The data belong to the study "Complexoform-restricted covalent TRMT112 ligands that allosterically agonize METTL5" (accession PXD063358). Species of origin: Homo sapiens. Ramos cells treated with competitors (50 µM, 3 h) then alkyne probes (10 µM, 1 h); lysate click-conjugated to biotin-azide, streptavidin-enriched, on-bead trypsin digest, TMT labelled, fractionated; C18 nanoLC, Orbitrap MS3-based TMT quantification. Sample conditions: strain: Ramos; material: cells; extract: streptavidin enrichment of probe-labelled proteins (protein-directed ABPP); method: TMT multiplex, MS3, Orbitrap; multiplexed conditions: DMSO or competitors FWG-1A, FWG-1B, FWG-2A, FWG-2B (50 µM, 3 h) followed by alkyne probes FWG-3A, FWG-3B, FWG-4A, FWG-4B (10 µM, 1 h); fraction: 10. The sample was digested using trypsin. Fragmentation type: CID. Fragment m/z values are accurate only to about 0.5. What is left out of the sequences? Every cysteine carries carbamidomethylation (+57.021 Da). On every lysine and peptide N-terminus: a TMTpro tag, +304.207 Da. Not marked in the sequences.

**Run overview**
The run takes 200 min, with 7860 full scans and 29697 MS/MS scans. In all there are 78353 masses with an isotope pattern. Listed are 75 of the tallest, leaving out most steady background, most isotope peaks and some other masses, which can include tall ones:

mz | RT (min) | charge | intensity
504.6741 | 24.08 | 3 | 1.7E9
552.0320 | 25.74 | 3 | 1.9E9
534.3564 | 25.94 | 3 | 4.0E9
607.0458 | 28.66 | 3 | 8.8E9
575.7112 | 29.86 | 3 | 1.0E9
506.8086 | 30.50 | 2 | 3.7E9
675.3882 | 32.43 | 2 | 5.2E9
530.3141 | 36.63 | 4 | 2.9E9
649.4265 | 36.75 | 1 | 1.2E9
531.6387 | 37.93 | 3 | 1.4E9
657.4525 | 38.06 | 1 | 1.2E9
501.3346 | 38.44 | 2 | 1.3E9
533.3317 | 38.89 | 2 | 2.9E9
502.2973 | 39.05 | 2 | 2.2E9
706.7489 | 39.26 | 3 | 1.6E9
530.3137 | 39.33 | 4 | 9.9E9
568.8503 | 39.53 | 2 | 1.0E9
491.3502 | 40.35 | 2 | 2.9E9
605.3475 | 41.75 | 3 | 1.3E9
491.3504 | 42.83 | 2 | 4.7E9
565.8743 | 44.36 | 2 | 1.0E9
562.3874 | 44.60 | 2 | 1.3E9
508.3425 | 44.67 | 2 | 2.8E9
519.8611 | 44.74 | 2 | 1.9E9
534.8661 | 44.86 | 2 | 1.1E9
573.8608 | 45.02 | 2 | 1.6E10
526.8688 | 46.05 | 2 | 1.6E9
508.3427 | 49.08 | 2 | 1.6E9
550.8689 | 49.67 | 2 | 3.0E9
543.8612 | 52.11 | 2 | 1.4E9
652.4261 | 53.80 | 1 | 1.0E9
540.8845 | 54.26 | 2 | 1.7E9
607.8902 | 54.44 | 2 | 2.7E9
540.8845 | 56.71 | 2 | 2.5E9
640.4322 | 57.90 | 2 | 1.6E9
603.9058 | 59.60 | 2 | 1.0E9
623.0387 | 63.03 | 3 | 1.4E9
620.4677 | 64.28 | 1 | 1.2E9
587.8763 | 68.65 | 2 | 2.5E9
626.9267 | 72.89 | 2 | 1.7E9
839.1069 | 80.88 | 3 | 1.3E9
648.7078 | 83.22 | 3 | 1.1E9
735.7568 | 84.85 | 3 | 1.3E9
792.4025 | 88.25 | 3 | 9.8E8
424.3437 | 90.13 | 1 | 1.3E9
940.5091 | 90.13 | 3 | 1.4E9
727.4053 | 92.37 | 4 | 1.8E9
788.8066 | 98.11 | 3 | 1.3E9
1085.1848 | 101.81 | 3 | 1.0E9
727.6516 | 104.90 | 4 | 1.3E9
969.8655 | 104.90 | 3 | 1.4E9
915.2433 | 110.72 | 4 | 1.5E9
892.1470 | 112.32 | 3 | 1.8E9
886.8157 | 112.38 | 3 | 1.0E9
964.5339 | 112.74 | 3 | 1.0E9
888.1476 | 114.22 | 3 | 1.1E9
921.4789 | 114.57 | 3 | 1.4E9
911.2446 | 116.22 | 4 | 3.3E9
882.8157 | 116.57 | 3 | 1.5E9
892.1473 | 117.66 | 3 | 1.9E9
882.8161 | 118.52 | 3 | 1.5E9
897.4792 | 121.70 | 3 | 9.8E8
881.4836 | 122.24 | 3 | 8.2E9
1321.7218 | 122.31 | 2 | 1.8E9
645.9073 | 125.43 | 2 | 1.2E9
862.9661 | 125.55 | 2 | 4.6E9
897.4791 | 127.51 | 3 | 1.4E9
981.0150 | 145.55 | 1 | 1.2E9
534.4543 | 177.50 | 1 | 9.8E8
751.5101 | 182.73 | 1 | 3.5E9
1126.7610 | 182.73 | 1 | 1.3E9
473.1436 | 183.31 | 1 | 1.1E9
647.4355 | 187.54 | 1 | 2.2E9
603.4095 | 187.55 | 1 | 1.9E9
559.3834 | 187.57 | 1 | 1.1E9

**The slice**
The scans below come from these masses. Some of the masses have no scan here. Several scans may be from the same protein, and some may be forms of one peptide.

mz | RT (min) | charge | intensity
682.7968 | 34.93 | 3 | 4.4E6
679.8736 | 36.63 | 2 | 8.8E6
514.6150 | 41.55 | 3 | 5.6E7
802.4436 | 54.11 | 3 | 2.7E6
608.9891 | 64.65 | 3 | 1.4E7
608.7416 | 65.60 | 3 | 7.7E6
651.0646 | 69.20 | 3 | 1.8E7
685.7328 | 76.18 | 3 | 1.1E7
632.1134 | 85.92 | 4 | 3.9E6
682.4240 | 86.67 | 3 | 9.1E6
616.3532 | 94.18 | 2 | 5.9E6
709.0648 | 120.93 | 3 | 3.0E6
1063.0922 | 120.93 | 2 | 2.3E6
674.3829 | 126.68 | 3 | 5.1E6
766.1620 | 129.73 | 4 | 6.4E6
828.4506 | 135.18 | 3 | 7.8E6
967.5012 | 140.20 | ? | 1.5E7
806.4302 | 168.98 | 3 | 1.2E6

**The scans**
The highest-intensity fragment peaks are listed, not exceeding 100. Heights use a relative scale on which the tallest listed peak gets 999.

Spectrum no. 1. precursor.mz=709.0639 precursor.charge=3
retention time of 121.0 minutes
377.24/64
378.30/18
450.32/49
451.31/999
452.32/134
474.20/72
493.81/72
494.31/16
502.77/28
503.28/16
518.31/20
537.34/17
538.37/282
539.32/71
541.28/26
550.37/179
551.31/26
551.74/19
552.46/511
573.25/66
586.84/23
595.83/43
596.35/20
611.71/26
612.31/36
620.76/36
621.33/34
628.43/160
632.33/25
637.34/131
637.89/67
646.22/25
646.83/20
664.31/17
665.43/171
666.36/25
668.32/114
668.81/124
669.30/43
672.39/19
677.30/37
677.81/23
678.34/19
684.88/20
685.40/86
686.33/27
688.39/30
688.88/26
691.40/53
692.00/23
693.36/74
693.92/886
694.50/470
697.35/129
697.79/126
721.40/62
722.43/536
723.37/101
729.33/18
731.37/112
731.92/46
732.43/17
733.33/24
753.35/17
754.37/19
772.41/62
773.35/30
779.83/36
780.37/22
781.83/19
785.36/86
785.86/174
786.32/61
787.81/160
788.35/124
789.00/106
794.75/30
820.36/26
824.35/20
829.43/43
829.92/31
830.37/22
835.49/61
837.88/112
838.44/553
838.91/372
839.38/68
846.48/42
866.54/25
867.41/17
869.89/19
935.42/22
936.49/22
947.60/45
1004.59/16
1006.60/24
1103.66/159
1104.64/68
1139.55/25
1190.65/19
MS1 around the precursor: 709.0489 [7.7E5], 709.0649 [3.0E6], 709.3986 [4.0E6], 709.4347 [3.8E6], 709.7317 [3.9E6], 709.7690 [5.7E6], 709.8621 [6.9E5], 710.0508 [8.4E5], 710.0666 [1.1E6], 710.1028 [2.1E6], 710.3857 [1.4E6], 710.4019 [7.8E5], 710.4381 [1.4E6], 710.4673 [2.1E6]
Candidate sequences:
1) YVWLSGETLSFSK, probability 0.99
Peak labels: 451.31 (y1), 452.32 (y1 isotope), 493.81 (y6^2), 538.37 (y2), 586.84 (y8^2), 668.32 (y3-NH3 or b9-H2O^2), 685.40 (y3), 686.33 (y3 isotope), 772.41 (y4), 773.35 (y4 isotope), 785.36 (b11-H2O^2), 837.88 (b12^2), 866.54 (b4), 867.41 (b4 isotope), 1139.55 (b7)

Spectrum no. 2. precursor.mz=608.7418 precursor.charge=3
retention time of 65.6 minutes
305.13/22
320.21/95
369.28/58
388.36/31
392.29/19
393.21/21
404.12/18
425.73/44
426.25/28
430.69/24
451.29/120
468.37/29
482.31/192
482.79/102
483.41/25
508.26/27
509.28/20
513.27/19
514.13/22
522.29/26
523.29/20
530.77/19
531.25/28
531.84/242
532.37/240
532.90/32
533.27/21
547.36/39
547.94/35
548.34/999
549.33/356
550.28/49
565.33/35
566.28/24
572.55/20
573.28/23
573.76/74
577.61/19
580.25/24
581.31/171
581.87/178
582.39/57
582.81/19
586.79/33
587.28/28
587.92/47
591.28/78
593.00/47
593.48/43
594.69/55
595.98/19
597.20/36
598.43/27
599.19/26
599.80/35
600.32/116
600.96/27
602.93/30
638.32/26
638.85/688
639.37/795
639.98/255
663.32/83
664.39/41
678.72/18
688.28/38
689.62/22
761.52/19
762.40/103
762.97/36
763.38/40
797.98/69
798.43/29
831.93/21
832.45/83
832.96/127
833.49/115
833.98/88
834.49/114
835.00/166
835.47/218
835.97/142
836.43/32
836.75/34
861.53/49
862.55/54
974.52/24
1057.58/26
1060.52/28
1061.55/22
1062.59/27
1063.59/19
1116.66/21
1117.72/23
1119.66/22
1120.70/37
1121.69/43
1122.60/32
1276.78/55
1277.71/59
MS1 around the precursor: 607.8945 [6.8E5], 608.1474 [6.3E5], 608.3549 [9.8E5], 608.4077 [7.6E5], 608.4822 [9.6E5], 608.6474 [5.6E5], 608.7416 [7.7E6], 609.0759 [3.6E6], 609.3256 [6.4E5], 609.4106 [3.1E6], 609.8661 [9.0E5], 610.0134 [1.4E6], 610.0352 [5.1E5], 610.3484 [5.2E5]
Candidate sequences:
1) KLLVVDPK, probability 0.99
Peak labels: 451.29 (y1), 482.31 (b3^2), 531.84 (b4^2), 548.34 (y2), 549.33 (y2 isotope), 581.87 (b5^2), 639.37 (b6^2), 663.32 (y3), 664.39 (y3 isotope), 762.40 (y4), 832.45 (b2-H2O), 833.49 (b2-NH3), 861.53 (y5), 974.52 (y6), 1062.59 (b4), 1063.59 (b4 isotope), 1276.78 (b6)

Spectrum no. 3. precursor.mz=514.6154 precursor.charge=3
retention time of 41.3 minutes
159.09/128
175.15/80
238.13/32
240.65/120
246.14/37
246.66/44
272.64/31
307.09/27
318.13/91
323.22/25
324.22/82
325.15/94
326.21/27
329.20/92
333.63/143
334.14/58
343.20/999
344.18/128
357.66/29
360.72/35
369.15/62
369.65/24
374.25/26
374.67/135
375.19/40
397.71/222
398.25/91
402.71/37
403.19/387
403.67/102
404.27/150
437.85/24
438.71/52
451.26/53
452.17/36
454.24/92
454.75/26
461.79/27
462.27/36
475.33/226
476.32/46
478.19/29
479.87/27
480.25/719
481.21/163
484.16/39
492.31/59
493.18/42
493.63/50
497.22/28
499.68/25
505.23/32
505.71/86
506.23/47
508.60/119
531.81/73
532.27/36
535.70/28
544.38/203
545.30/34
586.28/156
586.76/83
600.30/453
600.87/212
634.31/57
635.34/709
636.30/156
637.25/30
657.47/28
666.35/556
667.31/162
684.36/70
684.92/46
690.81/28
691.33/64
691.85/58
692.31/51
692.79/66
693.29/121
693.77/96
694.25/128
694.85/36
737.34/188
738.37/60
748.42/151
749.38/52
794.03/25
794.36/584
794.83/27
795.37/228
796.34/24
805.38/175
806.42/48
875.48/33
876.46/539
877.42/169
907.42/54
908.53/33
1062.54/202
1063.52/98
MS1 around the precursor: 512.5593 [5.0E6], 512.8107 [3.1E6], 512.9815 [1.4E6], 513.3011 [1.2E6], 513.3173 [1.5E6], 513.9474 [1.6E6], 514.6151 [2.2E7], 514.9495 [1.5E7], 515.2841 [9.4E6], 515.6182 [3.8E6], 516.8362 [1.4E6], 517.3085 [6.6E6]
Candidate sequences:
1) VACIGAWHPAR, probability 0.99
Peak labels: 159.09 (immonium W), 175.15 (y1), 240.65 (y4^2), 246.14 (y2), 333.63 (y5^2), 343.20 (y3), 369.15 (y6^2), 397.71 (y7^2), 403.19 (b5^2), 438.71 (b6^2), 454.24 (y8^2), 462.27 (y4-H2O), 475.33 (b2), 476.32 (b2 isotope), 480.25 (y4), 481.21 (y4 isotope), 508.60 (prec-H2O^3), 531.81 (b7^2), 600.30 (b8^2), 635.34 (b3), 636.30 (b3 isotope), 666.35 (y5), 667.31 (y5 isotope), 684.36 (b10^2), 737.34 (y6), 738.37 (y6 isotope), 748.42 (b4), 749.38 (b4 isotope), 794.36 (y7), 805.38 (b5), 806.42 (b5 isotope), 876.46 (b6), 877.42 (b6 isotope), 907.42 (y8), 908.53 (y8 isotope), 1062.54 (b7), 1063.52 (b7 isotope)

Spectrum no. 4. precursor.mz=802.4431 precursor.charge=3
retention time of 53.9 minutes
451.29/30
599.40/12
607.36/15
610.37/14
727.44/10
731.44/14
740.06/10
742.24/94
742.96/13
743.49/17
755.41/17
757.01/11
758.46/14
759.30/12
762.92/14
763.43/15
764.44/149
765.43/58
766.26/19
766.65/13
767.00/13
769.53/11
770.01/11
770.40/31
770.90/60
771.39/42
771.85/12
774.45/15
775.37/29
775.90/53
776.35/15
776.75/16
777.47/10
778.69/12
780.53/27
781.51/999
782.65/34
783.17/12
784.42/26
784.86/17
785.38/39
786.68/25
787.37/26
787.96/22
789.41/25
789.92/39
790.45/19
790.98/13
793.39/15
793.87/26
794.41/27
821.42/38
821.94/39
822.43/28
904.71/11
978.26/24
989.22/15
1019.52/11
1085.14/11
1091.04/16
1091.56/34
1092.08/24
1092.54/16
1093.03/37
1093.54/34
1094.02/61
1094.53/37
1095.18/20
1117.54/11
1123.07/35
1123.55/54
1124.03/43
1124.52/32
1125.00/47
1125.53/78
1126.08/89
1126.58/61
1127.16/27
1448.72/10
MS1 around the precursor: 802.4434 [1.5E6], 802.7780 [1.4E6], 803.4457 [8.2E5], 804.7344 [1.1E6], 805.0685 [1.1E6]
Candidate sequences:
1) STFSFSM(+15.99)TKPSEK, probability 0.90
Peak labels: 451.29 (y1), 764.44 (y4), 765.43 (y4 isotope), 821.42 (b9^2), 978.26 (b12^2)

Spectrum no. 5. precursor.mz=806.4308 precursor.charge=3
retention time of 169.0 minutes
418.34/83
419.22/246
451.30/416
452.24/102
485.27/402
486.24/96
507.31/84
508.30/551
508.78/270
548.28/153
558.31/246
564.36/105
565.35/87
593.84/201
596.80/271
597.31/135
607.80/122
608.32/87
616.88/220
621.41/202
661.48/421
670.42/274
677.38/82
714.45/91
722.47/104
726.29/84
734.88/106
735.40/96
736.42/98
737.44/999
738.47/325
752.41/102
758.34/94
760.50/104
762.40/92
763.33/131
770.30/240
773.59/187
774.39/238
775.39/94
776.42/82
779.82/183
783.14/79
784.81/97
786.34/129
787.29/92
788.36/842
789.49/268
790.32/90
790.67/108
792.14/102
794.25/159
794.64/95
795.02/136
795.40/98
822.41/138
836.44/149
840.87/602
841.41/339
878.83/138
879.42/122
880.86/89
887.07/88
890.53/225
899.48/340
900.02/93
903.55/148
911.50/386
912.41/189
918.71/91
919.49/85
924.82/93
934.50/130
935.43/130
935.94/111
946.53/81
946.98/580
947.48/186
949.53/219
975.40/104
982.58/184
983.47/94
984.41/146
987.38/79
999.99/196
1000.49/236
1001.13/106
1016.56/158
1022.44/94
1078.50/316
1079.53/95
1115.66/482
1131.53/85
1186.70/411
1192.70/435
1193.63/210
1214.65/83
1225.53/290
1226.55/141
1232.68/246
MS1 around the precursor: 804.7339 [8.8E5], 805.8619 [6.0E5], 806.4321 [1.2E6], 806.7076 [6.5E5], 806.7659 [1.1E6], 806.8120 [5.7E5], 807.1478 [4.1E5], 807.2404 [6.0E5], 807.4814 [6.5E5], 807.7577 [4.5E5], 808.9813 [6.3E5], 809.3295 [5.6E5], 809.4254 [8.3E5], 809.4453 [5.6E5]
Candidate sequences:
1) LFGDPDEFPLAHLLEPFR, probability 0.99
Peak labels: 418.34 (b1), 419.22 (y3), 548.28 (y4), 596.80 (y10^2), 670.42 (y11^2), 734.88 (y12^2), 737.44 (b4), 738.47 (b4 isotope), 774.39 (y6), 775.39 (y6 isotope), 822.41 (b12^2), 840.87 (y14^2), 911.50 (y7), 912.41 (y7 isotope), 949.53 (b6), 982.58 (y8), 983.47 (y8 isotope), 999.99 (b15^2), 1078.50 (b7), 1079.53 (b7 isotope), 1192.70 (y10), 1193.63 (y10 isotope), 1225.53 (b8), 1226.55 (b8 isotope)

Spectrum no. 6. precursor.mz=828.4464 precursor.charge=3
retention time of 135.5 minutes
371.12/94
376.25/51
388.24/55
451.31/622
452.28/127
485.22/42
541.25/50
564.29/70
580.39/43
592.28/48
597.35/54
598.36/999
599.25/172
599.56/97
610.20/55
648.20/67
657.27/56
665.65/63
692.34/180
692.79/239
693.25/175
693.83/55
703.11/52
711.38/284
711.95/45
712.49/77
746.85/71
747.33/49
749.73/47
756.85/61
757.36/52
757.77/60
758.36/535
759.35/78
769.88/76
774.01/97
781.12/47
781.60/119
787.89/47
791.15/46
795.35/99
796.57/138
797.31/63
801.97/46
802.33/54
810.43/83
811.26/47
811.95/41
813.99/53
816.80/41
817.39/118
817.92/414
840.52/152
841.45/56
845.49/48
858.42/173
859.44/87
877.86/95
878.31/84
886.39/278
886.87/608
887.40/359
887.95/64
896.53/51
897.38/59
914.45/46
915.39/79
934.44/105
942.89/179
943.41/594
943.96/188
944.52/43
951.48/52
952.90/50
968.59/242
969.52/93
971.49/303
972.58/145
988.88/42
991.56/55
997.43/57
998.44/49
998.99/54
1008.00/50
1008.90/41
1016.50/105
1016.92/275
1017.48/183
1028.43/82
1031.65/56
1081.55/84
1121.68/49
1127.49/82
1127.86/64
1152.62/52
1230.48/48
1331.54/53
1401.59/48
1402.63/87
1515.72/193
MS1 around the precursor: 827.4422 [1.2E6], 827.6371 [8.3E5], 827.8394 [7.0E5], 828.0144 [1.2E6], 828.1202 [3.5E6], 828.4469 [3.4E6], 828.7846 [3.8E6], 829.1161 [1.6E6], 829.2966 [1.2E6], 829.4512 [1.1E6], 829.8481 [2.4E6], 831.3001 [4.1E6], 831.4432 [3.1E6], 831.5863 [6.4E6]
Candidate sequences:
1) M(+15.99)SATFIGN(+0.98)STAIQELFK, probability 0.85
Peak labels: 451.31 (y1), 580.39 (y2-H2O), 592.28 (b3-H2O), 598.36 (y2), 599.25 (y2 isotope), 692.79 (b11-H2O^2), 711.38 (b4 or y3), 756.85 (y11^2), 758.36 (b12^2), 840.52 (y4), 841.45 (y4 isotope), 858.42 (b5), 859.44 (b5 isotope), 886.87 (b14^2 or y13^2), 934.44 (b15-H2O^2), 943.41 (b15^2), 968.59 (y5), 969.52 (y5 isotope), 971.49 (b6), 972.58 (b6 isotope), 1016.50 (y16^2), 1017.48 (b16^2), 1028.43 (b7), 1081.55 (y6), 1152.62 (y7), 1331.54 (b10), 1402.63 (b11), 1515.72 (b12)

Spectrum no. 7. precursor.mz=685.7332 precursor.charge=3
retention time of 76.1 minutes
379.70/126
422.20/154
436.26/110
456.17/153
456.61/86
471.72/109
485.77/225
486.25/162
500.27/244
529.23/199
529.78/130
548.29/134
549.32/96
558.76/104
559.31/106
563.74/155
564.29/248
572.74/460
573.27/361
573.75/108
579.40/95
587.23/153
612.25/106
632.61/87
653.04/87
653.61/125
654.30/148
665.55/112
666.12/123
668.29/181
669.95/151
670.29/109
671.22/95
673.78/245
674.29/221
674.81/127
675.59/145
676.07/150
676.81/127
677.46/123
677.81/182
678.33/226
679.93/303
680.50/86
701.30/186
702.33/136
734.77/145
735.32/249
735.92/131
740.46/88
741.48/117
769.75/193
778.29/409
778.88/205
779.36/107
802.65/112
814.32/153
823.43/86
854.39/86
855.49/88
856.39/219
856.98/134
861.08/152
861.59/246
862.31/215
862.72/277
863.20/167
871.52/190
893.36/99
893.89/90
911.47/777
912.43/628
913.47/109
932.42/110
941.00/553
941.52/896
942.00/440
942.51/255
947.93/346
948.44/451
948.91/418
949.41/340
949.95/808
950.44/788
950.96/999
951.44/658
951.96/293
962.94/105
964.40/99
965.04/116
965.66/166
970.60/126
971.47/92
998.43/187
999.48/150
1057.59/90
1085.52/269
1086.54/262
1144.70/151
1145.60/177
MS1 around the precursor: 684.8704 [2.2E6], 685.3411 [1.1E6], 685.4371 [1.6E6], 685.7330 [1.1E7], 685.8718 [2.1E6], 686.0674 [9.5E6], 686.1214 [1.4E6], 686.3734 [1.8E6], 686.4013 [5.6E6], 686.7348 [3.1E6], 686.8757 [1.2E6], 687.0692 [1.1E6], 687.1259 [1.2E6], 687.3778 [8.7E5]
Candidate sequences:
1) RIPSIVSSPLNSPLDR, probability 0.99
Peak labels: 500.27 (y4), 572.74 (b8^2), 587.23 (y5), 679.93 (prec-H2O^3), 701.30 (y6), 741.48 (y14^2 or b4-NH3), 778.29 (b12^2), 814.32 (y7), 871.52 (b5), 911.47 (y8), 941.52 (b15^2), 970.60 (b6), 971.47 (b6 isotope), 998.43 (y9), 999.48 (y9 isotope), 1057.59 (b7), 1085.52 (y10), 1144.70 (b8)

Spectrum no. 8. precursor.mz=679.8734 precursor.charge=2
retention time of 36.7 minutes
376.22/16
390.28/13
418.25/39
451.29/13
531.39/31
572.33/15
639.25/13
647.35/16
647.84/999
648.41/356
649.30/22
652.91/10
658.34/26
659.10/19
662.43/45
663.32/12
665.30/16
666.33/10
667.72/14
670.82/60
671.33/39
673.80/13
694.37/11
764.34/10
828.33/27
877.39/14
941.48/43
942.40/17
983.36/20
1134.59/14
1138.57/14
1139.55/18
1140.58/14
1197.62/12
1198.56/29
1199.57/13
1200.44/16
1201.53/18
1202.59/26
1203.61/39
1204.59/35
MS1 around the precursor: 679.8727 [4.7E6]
Candidate sequences:
1) LIYTGNM(+15.99)AR, probability 0.90
Peak labels: 418.25 (b1), 531.39 (b2), 670.82 (prec-H2O^2), 828.33 (y7), 941.48 (y8), 942.40 (y8 isotope)

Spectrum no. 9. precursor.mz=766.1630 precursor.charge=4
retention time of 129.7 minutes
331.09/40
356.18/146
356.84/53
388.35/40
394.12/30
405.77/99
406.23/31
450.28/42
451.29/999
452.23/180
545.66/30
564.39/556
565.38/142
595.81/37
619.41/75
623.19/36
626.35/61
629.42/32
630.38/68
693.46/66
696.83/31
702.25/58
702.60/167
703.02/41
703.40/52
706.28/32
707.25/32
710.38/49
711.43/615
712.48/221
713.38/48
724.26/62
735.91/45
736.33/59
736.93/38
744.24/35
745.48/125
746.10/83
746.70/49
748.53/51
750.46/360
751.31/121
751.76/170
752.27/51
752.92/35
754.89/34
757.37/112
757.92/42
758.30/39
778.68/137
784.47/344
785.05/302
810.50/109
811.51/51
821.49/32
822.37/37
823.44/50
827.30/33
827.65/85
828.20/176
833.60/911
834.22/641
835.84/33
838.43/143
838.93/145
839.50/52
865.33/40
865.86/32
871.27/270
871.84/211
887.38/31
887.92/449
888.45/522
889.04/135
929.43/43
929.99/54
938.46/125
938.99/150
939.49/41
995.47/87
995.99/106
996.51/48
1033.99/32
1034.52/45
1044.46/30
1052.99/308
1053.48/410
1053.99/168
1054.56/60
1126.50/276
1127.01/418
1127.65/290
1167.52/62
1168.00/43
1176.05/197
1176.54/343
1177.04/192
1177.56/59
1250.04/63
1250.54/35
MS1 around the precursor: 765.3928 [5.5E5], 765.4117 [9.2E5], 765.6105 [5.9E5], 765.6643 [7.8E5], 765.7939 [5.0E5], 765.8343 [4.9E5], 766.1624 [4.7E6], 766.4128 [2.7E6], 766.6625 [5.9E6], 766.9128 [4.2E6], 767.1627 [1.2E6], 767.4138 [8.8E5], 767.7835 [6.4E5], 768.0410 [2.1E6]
Candidate sequences:
1) SINPLGGFVHYGEVTNDFVM(+15.99)LK, probability 0.99
Peak labels: 356.18 (y3^2), 405.77 (y4^2), 451.29 (y1), 452.23 (y1 isotope), 564.39 (y2), 565.38 (y2 isotope), 619.41 (b3), 711.43 (y3), 712.48 (y3 isotope), 745.48 (b11^2), 810.50 (y4), 838.93 (b13^2), 888.45 (b14^2), 938.99 (b15^2), 995.99 (b16^2), 1053.48 (b17^2), 1127.01 (b18^2), 1176.54 (b19^2)

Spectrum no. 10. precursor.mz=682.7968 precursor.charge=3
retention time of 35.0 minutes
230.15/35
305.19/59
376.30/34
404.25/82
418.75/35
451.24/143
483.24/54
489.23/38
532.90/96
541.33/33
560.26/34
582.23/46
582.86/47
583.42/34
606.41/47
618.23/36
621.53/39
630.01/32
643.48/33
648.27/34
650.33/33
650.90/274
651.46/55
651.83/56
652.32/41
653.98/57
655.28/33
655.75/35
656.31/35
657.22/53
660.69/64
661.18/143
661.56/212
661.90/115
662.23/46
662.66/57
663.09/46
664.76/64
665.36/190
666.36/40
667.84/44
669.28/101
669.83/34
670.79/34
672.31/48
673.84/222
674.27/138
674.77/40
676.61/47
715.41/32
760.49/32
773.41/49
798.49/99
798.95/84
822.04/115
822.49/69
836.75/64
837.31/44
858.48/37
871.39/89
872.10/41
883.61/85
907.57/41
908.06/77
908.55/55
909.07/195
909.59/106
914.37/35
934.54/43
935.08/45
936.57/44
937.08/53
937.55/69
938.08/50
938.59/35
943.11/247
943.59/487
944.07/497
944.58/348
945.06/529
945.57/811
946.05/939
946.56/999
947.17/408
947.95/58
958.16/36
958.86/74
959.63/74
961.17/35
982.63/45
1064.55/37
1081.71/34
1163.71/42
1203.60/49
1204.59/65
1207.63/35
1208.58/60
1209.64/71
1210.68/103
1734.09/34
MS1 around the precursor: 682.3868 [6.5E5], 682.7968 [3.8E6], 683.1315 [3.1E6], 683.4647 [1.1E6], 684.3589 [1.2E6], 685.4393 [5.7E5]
Candidate sequences:
1) VKEVVKK, probability 0.90
Peak labels: 376.30 (a1), 404.25 (b1), 451.24 (y1), 532.90 (b4^2 or b6^3), 541.33 (y4^2), 798.49 (b6^2), 822.04 (y6^2), 836.75 (b2), 883.61 (y2), 937.55 (a3), 982.63 (y3), 1064.55 (b4), 1081.71 (y4), 1163.71 (b5), 1210.68 (y5)

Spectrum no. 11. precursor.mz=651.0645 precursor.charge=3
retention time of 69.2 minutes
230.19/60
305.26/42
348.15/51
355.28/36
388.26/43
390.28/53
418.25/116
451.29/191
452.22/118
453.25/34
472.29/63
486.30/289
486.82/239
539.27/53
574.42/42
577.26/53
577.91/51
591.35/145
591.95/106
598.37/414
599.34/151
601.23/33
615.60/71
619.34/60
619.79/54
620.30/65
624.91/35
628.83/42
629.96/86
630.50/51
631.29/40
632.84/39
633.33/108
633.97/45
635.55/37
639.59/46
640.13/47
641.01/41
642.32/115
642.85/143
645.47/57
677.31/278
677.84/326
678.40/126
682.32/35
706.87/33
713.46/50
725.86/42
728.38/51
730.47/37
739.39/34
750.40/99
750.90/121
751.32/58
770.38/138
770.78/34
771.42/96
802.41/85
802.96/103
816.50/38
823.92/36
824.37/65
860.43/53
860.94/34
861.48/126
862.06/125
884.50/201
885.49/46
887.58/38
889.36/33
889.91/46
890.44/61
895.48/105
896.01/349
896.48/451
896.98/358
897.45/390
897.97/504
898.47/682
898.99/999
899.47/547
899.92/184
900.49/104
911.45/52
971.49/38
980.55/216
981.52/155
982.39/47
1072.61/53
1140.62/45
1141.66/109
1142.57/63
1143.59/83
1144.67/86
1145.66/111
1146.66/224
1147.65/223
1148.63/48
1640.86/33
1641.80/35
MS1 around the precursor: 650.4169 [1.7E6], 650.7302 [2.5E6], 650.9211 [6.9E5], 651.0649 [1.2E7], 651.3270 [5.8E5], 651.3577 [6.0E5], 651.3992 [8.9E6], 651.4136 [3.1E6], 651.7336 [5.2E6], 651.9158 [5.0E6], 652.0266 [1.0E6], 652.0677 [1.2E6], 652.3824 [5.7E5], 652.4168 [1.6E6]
Candidate sequences:
1) FSKPIGDFK, probability 0.90
Peak labels: 451.29 (y1), 486.30 (b3^2), 539.27 (b2), 591.35 (b5^2), 598.37 (y2), 599.34 (y2 isotope), 619.79 (b6^2), 677.84 (b7^2), 706.87 (y7^2), 713.46 (y3), 750.40 (y8^2), 770.38 (y4), 971.49 (b3), 980.55 (y6), 981.52 (y6 isotope)

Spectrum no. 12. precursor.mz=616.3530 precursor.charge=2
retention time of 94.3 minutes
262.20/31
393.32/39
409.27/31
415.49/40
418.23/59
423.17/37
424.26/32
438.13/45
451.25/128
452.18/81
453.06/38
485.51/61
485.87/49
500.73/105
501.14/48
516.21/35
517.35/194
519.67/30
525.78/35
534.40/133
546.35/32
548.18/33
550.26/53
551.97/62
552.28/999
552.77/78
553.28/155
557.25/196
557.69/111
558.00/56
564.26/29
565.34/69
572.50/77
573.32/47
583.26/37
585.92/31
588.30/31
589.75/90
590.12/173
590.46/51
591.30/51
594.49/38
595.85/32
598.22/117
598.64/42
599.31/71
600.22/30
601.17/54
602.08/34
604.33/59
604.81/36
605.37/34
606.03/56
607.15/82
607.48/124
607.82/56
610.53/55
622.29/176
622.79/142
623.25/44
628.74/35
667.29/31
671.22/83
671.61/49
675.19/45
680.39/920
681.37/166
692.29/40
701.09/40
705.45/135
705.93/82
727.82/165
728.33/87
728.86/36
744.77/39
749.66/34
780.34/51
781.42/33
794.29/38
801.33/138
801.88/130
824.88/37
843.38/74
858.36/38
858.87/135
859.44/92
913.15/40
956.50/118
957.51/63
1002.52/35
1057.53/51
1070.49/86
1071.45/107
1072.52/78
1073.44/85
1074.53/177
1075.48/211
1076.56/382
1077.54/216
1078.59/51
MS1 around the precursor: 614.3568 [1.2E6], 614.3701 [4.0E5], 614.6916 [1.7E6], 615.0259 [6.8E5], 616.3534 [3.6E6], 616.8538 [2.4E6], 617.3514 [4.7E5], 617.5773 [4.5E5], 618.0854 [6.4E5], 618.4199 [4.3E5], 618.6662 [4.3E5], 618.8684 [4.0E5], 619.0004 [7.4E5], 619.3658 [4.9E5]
Candidate sequences:
1) FLDYLTR, probability 0.95
Peak labels: 552.28 (y4), 565.34 (b2), 607.48 (prec-H2O^2), 667.29 (y5), 680.39 (b3), 681.37 (b3 isotope), 780.34 (y6), 781.42 (y6 isotope), 843.38 (b4), 956.50 (b5), 957.51 (b5 isotope), 1057.53 (b6)

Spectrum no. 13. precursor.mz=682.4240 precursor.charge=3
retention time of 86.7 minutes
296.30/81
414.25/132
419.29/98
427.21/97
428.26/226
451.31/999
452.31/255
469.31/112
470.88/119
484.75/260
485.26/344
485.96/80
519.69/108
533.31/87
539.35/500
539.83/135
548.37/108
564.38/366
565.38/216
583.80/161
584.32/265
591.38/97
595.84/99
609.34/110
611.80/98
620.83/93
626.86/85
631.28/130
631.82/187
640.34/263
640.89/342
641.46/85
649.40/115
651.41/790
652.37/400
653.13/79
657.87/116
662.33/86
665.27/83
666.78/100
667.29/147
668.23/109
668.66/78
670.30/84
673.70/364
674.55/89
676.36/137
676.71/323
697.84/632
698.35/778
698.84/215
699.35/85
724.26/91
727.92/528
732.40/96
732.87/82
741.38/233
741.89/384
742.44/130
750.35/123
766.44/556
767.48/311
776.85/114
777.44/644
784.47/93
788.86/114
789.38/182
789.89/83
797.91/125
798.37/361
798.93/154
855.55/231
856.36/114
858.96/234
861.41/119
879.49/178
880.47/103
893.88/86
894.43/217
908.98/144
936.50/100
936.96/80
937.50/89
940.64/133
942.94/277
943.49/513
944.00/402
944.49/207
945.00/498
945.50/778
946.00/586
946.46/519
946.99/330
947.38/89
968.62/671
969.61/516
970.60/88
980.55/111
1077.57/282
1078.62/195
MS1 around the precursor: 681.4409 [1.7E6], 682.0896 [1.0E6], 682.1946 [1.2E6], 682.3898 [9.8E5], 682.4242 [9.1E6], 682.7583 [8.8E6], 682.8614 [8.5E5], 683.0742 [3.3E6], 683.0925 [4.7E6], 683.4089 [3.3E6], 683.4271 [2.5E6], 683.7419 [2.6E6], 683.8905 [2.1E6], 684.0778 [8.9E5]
Candidate sequences:
1) RSPPILPTLDSLK, probability 0.99
Peak labels: 428.26 (b5^2), 451.31 (y1), 452.31 (y1 isotope), 485.26 (b6^2), 533.31 (b7^2), 539.35 (y7^2), 548.37 (b2), 564.38 (y2), 583.80 (b8^2), 595.84 (y8^2), 640.89 (b9^2), 651.41 (y3), 676.71 (prec-H2O^3), 698.35 (b10^2), 741.89 (b11^2), 766.44 (y4), 767.48 (y4 isotope), 798.37 (b12^2), 855.55 (b5), 856.36 (b5 isotope), 879.49 (y5), 880.47 (y5 isotope), 968.62 (b6), 969.61 (b6 isotope), 980.55 (y6), 1077.57 (y7), 1078.62 (y7 isotope)

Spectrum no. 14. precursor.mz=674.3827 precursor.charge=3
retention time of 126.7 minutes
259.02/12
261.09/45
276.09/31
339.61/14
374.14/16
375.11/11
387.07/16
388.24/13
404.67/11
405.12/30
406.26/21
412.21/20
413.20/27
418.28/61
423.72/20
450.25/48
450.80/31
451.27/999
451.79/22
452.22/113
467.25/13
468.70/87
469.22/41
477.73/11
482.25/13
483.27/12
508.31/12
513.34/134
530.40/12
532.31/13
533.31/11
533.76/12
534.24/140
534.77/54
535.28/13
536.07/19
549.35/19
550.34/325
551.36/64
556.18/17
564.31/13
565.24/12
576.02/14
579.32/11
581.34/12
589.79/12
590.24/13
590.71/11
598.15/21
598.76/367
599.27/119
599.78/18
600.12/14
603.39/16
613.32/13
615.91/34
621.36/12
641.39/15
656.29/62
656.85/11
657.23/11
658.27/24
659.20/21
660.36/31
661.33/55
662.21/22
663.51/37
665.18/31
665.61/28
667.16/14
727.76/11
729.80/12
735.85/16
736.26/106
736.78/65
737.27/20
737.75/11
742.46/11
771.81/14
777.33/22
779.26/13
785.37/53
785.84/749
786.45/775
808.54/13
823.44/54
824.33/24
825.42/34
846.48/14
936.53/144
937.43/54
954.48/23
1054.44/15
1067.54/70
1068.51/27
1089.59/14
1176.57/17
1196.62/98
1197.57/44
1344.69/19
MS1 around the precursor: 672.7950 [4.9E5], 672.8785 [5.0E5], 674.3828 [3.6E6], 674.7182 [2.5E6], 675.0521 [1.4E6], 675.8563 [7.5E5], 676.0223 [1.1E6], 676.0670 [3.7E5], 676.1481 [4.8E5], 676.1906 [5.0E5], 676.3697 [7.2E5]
Candidate sequences:
1) ISGNFLMEFQVK, probability 0.99
Peak labels: 413.20 (y4^2), 418.28 (b1), 451.27 (y1), 468.70 (b6^2), 550.34 (y2), 551.36 (y2 isotope), 598.76 (b8^2), 658.27 (b4-H2O), 660.36 (y3-H2O), 661.33 (y3-NH3), 662.21 (y3-NH3 isotope), 663.51 (b9-H2O^2), 736.26 (b10^2), 785.84 (b11^2), 823.44 (b5), 824.33 (b5 isotope), 825.42 (y4), 936.53 (b6), 937.43 (b6 isotope), 954.48 (y5), 1067.54 (b7), 1196.62 (b8), 1197.57 (b8 isotope)

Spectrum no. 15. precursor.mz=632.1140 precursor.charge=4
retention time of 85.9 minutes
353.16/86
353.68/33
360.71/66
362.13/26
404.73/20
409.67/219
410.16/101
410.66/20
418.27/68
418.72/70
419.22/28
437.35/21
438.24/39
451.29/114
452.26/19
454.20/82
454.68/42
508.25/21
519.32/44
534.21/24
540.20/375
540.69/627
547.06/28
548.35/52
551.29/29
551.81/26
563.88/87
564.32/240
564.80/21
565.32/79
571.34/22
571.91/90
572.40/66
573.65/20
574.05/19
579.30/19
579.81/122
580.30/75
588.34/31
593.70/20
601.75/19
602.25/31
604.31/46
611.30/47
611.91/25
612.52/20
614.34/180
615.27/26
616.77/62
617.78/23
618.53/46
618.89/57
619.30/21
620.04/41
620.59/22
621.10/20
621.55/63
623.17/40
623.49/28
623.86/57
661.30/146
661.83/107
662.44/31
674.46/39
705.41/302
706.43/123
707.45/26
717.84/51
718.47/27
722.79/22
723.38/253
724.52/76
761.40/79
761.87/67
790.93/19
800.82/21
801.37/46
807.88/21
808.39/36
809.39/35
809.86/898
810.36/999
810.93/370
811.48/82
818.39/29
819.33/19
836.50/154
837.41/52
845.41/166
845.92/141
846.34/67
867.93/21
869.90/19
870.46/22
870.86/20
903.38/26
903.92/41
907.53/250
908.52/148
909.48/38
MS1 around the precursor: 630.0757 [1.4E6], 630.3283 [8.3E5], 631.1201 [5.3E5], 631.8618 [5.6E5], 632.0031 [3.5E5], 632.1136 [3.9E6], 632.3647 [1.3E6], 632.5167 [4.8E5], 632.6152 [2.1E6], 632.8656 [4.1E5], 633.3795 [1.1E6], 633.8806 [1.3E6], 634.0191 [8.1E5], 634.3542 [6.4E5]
Candidate sequences:
1) IFASIAPSIYGHEDIKR, probability 0.99
Peak labels: 540.69 (y11^3), 564.32 (y12^3), 579.81 (y7^2), 661.30 (y8^2), 705.41 (b4-H2O), 706.43 (b4-H2O isotope), 723.38 (b4), 724.52 (b4 isotope), 810.36 (y11^2), 836.50 (b5), 837.41 (b5 isotope), 845.41 (y12^2), 907.53 (b6), 908.52 (b6 isotope)

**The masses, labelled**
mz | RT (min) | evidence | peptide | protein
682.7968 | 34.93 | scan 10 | VKEVVKK | HSP90AB1 (or a close relative)
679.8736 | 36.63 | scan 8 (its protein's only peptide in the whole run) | LIYTGNM(+15.99)AR | TMEM70 (rests on one peptide)
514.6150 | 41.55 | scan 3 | VACIGAWHPAR | RPL3 (or a close relative)
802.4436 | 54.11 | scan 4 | STFSFSM(+15.99)TKPSEK | NUP153
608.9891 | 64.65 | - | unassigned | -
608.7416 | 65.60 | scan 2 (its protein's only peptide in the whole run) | KLLVVDPK | CHEK2 (rests on one peptide)
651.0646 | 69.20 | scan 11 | FSKPIGDFK | NUP153
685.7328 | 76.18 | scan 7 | RIPSIVSSPLNSPLDR | NUP153
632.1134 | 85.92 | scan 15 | IFASIAPSIYGHEDIKR | MCM2
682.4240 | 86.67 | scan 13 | RSPPILPTLDSLK | MTPAP
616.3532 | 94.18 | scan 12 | FLDYLTR | RASAL1
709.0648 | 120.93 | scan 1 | YVWLSGETLSFSK | RASAL1
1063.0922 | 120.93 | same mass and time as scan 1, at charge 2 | YVWLSGETLSFSK | RASAL1
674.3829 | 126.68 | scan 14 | ISGNFLMEFQVK | MTPAP
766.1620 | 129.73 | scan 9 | SINPLGGFVHYGEVTNDFVM(+15.99)LK | RPL3
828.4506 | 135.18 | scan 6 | M(+15.99)SATFIGN(+0.98)STAIQELFK | TUBB4B (or a close relative)
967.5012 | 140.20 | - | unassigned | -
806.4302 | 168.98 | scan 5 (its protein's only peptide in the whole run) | LFGDPDEFPLAHLLEPFR | PDCD7 (rests on one peptide)

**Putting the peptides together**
- Scans 1 and 12: 2 peptides of RasGAP-activating-like protein 1 (RASAL1, O95294). These scans cover residues 322-328 and 592-604 of its 804 residues.
- Scans 3 and 9: 2 peptides of Large ribosomal subunit protein uL3 (RPL3, P39023). These scans cover residues 251-261 and 313-334 of its 403 residues. 1 of the peptides could also come from a close relative.
- Scans 4, 7 and 11: 3 peptides of Nuclear pore complex protein Nup153 (NUP153, P49790). These scans cover residues 327-342, 952-960 and 1149-1161 of its 1475 residues.
- Scans 13 and 14: 2 peptides of Poly(A) RNA polymerase, mitochondrial (MTPAP, Q9NVV4). These scans cover residues 261-272 and 391-403 of its 582 residues.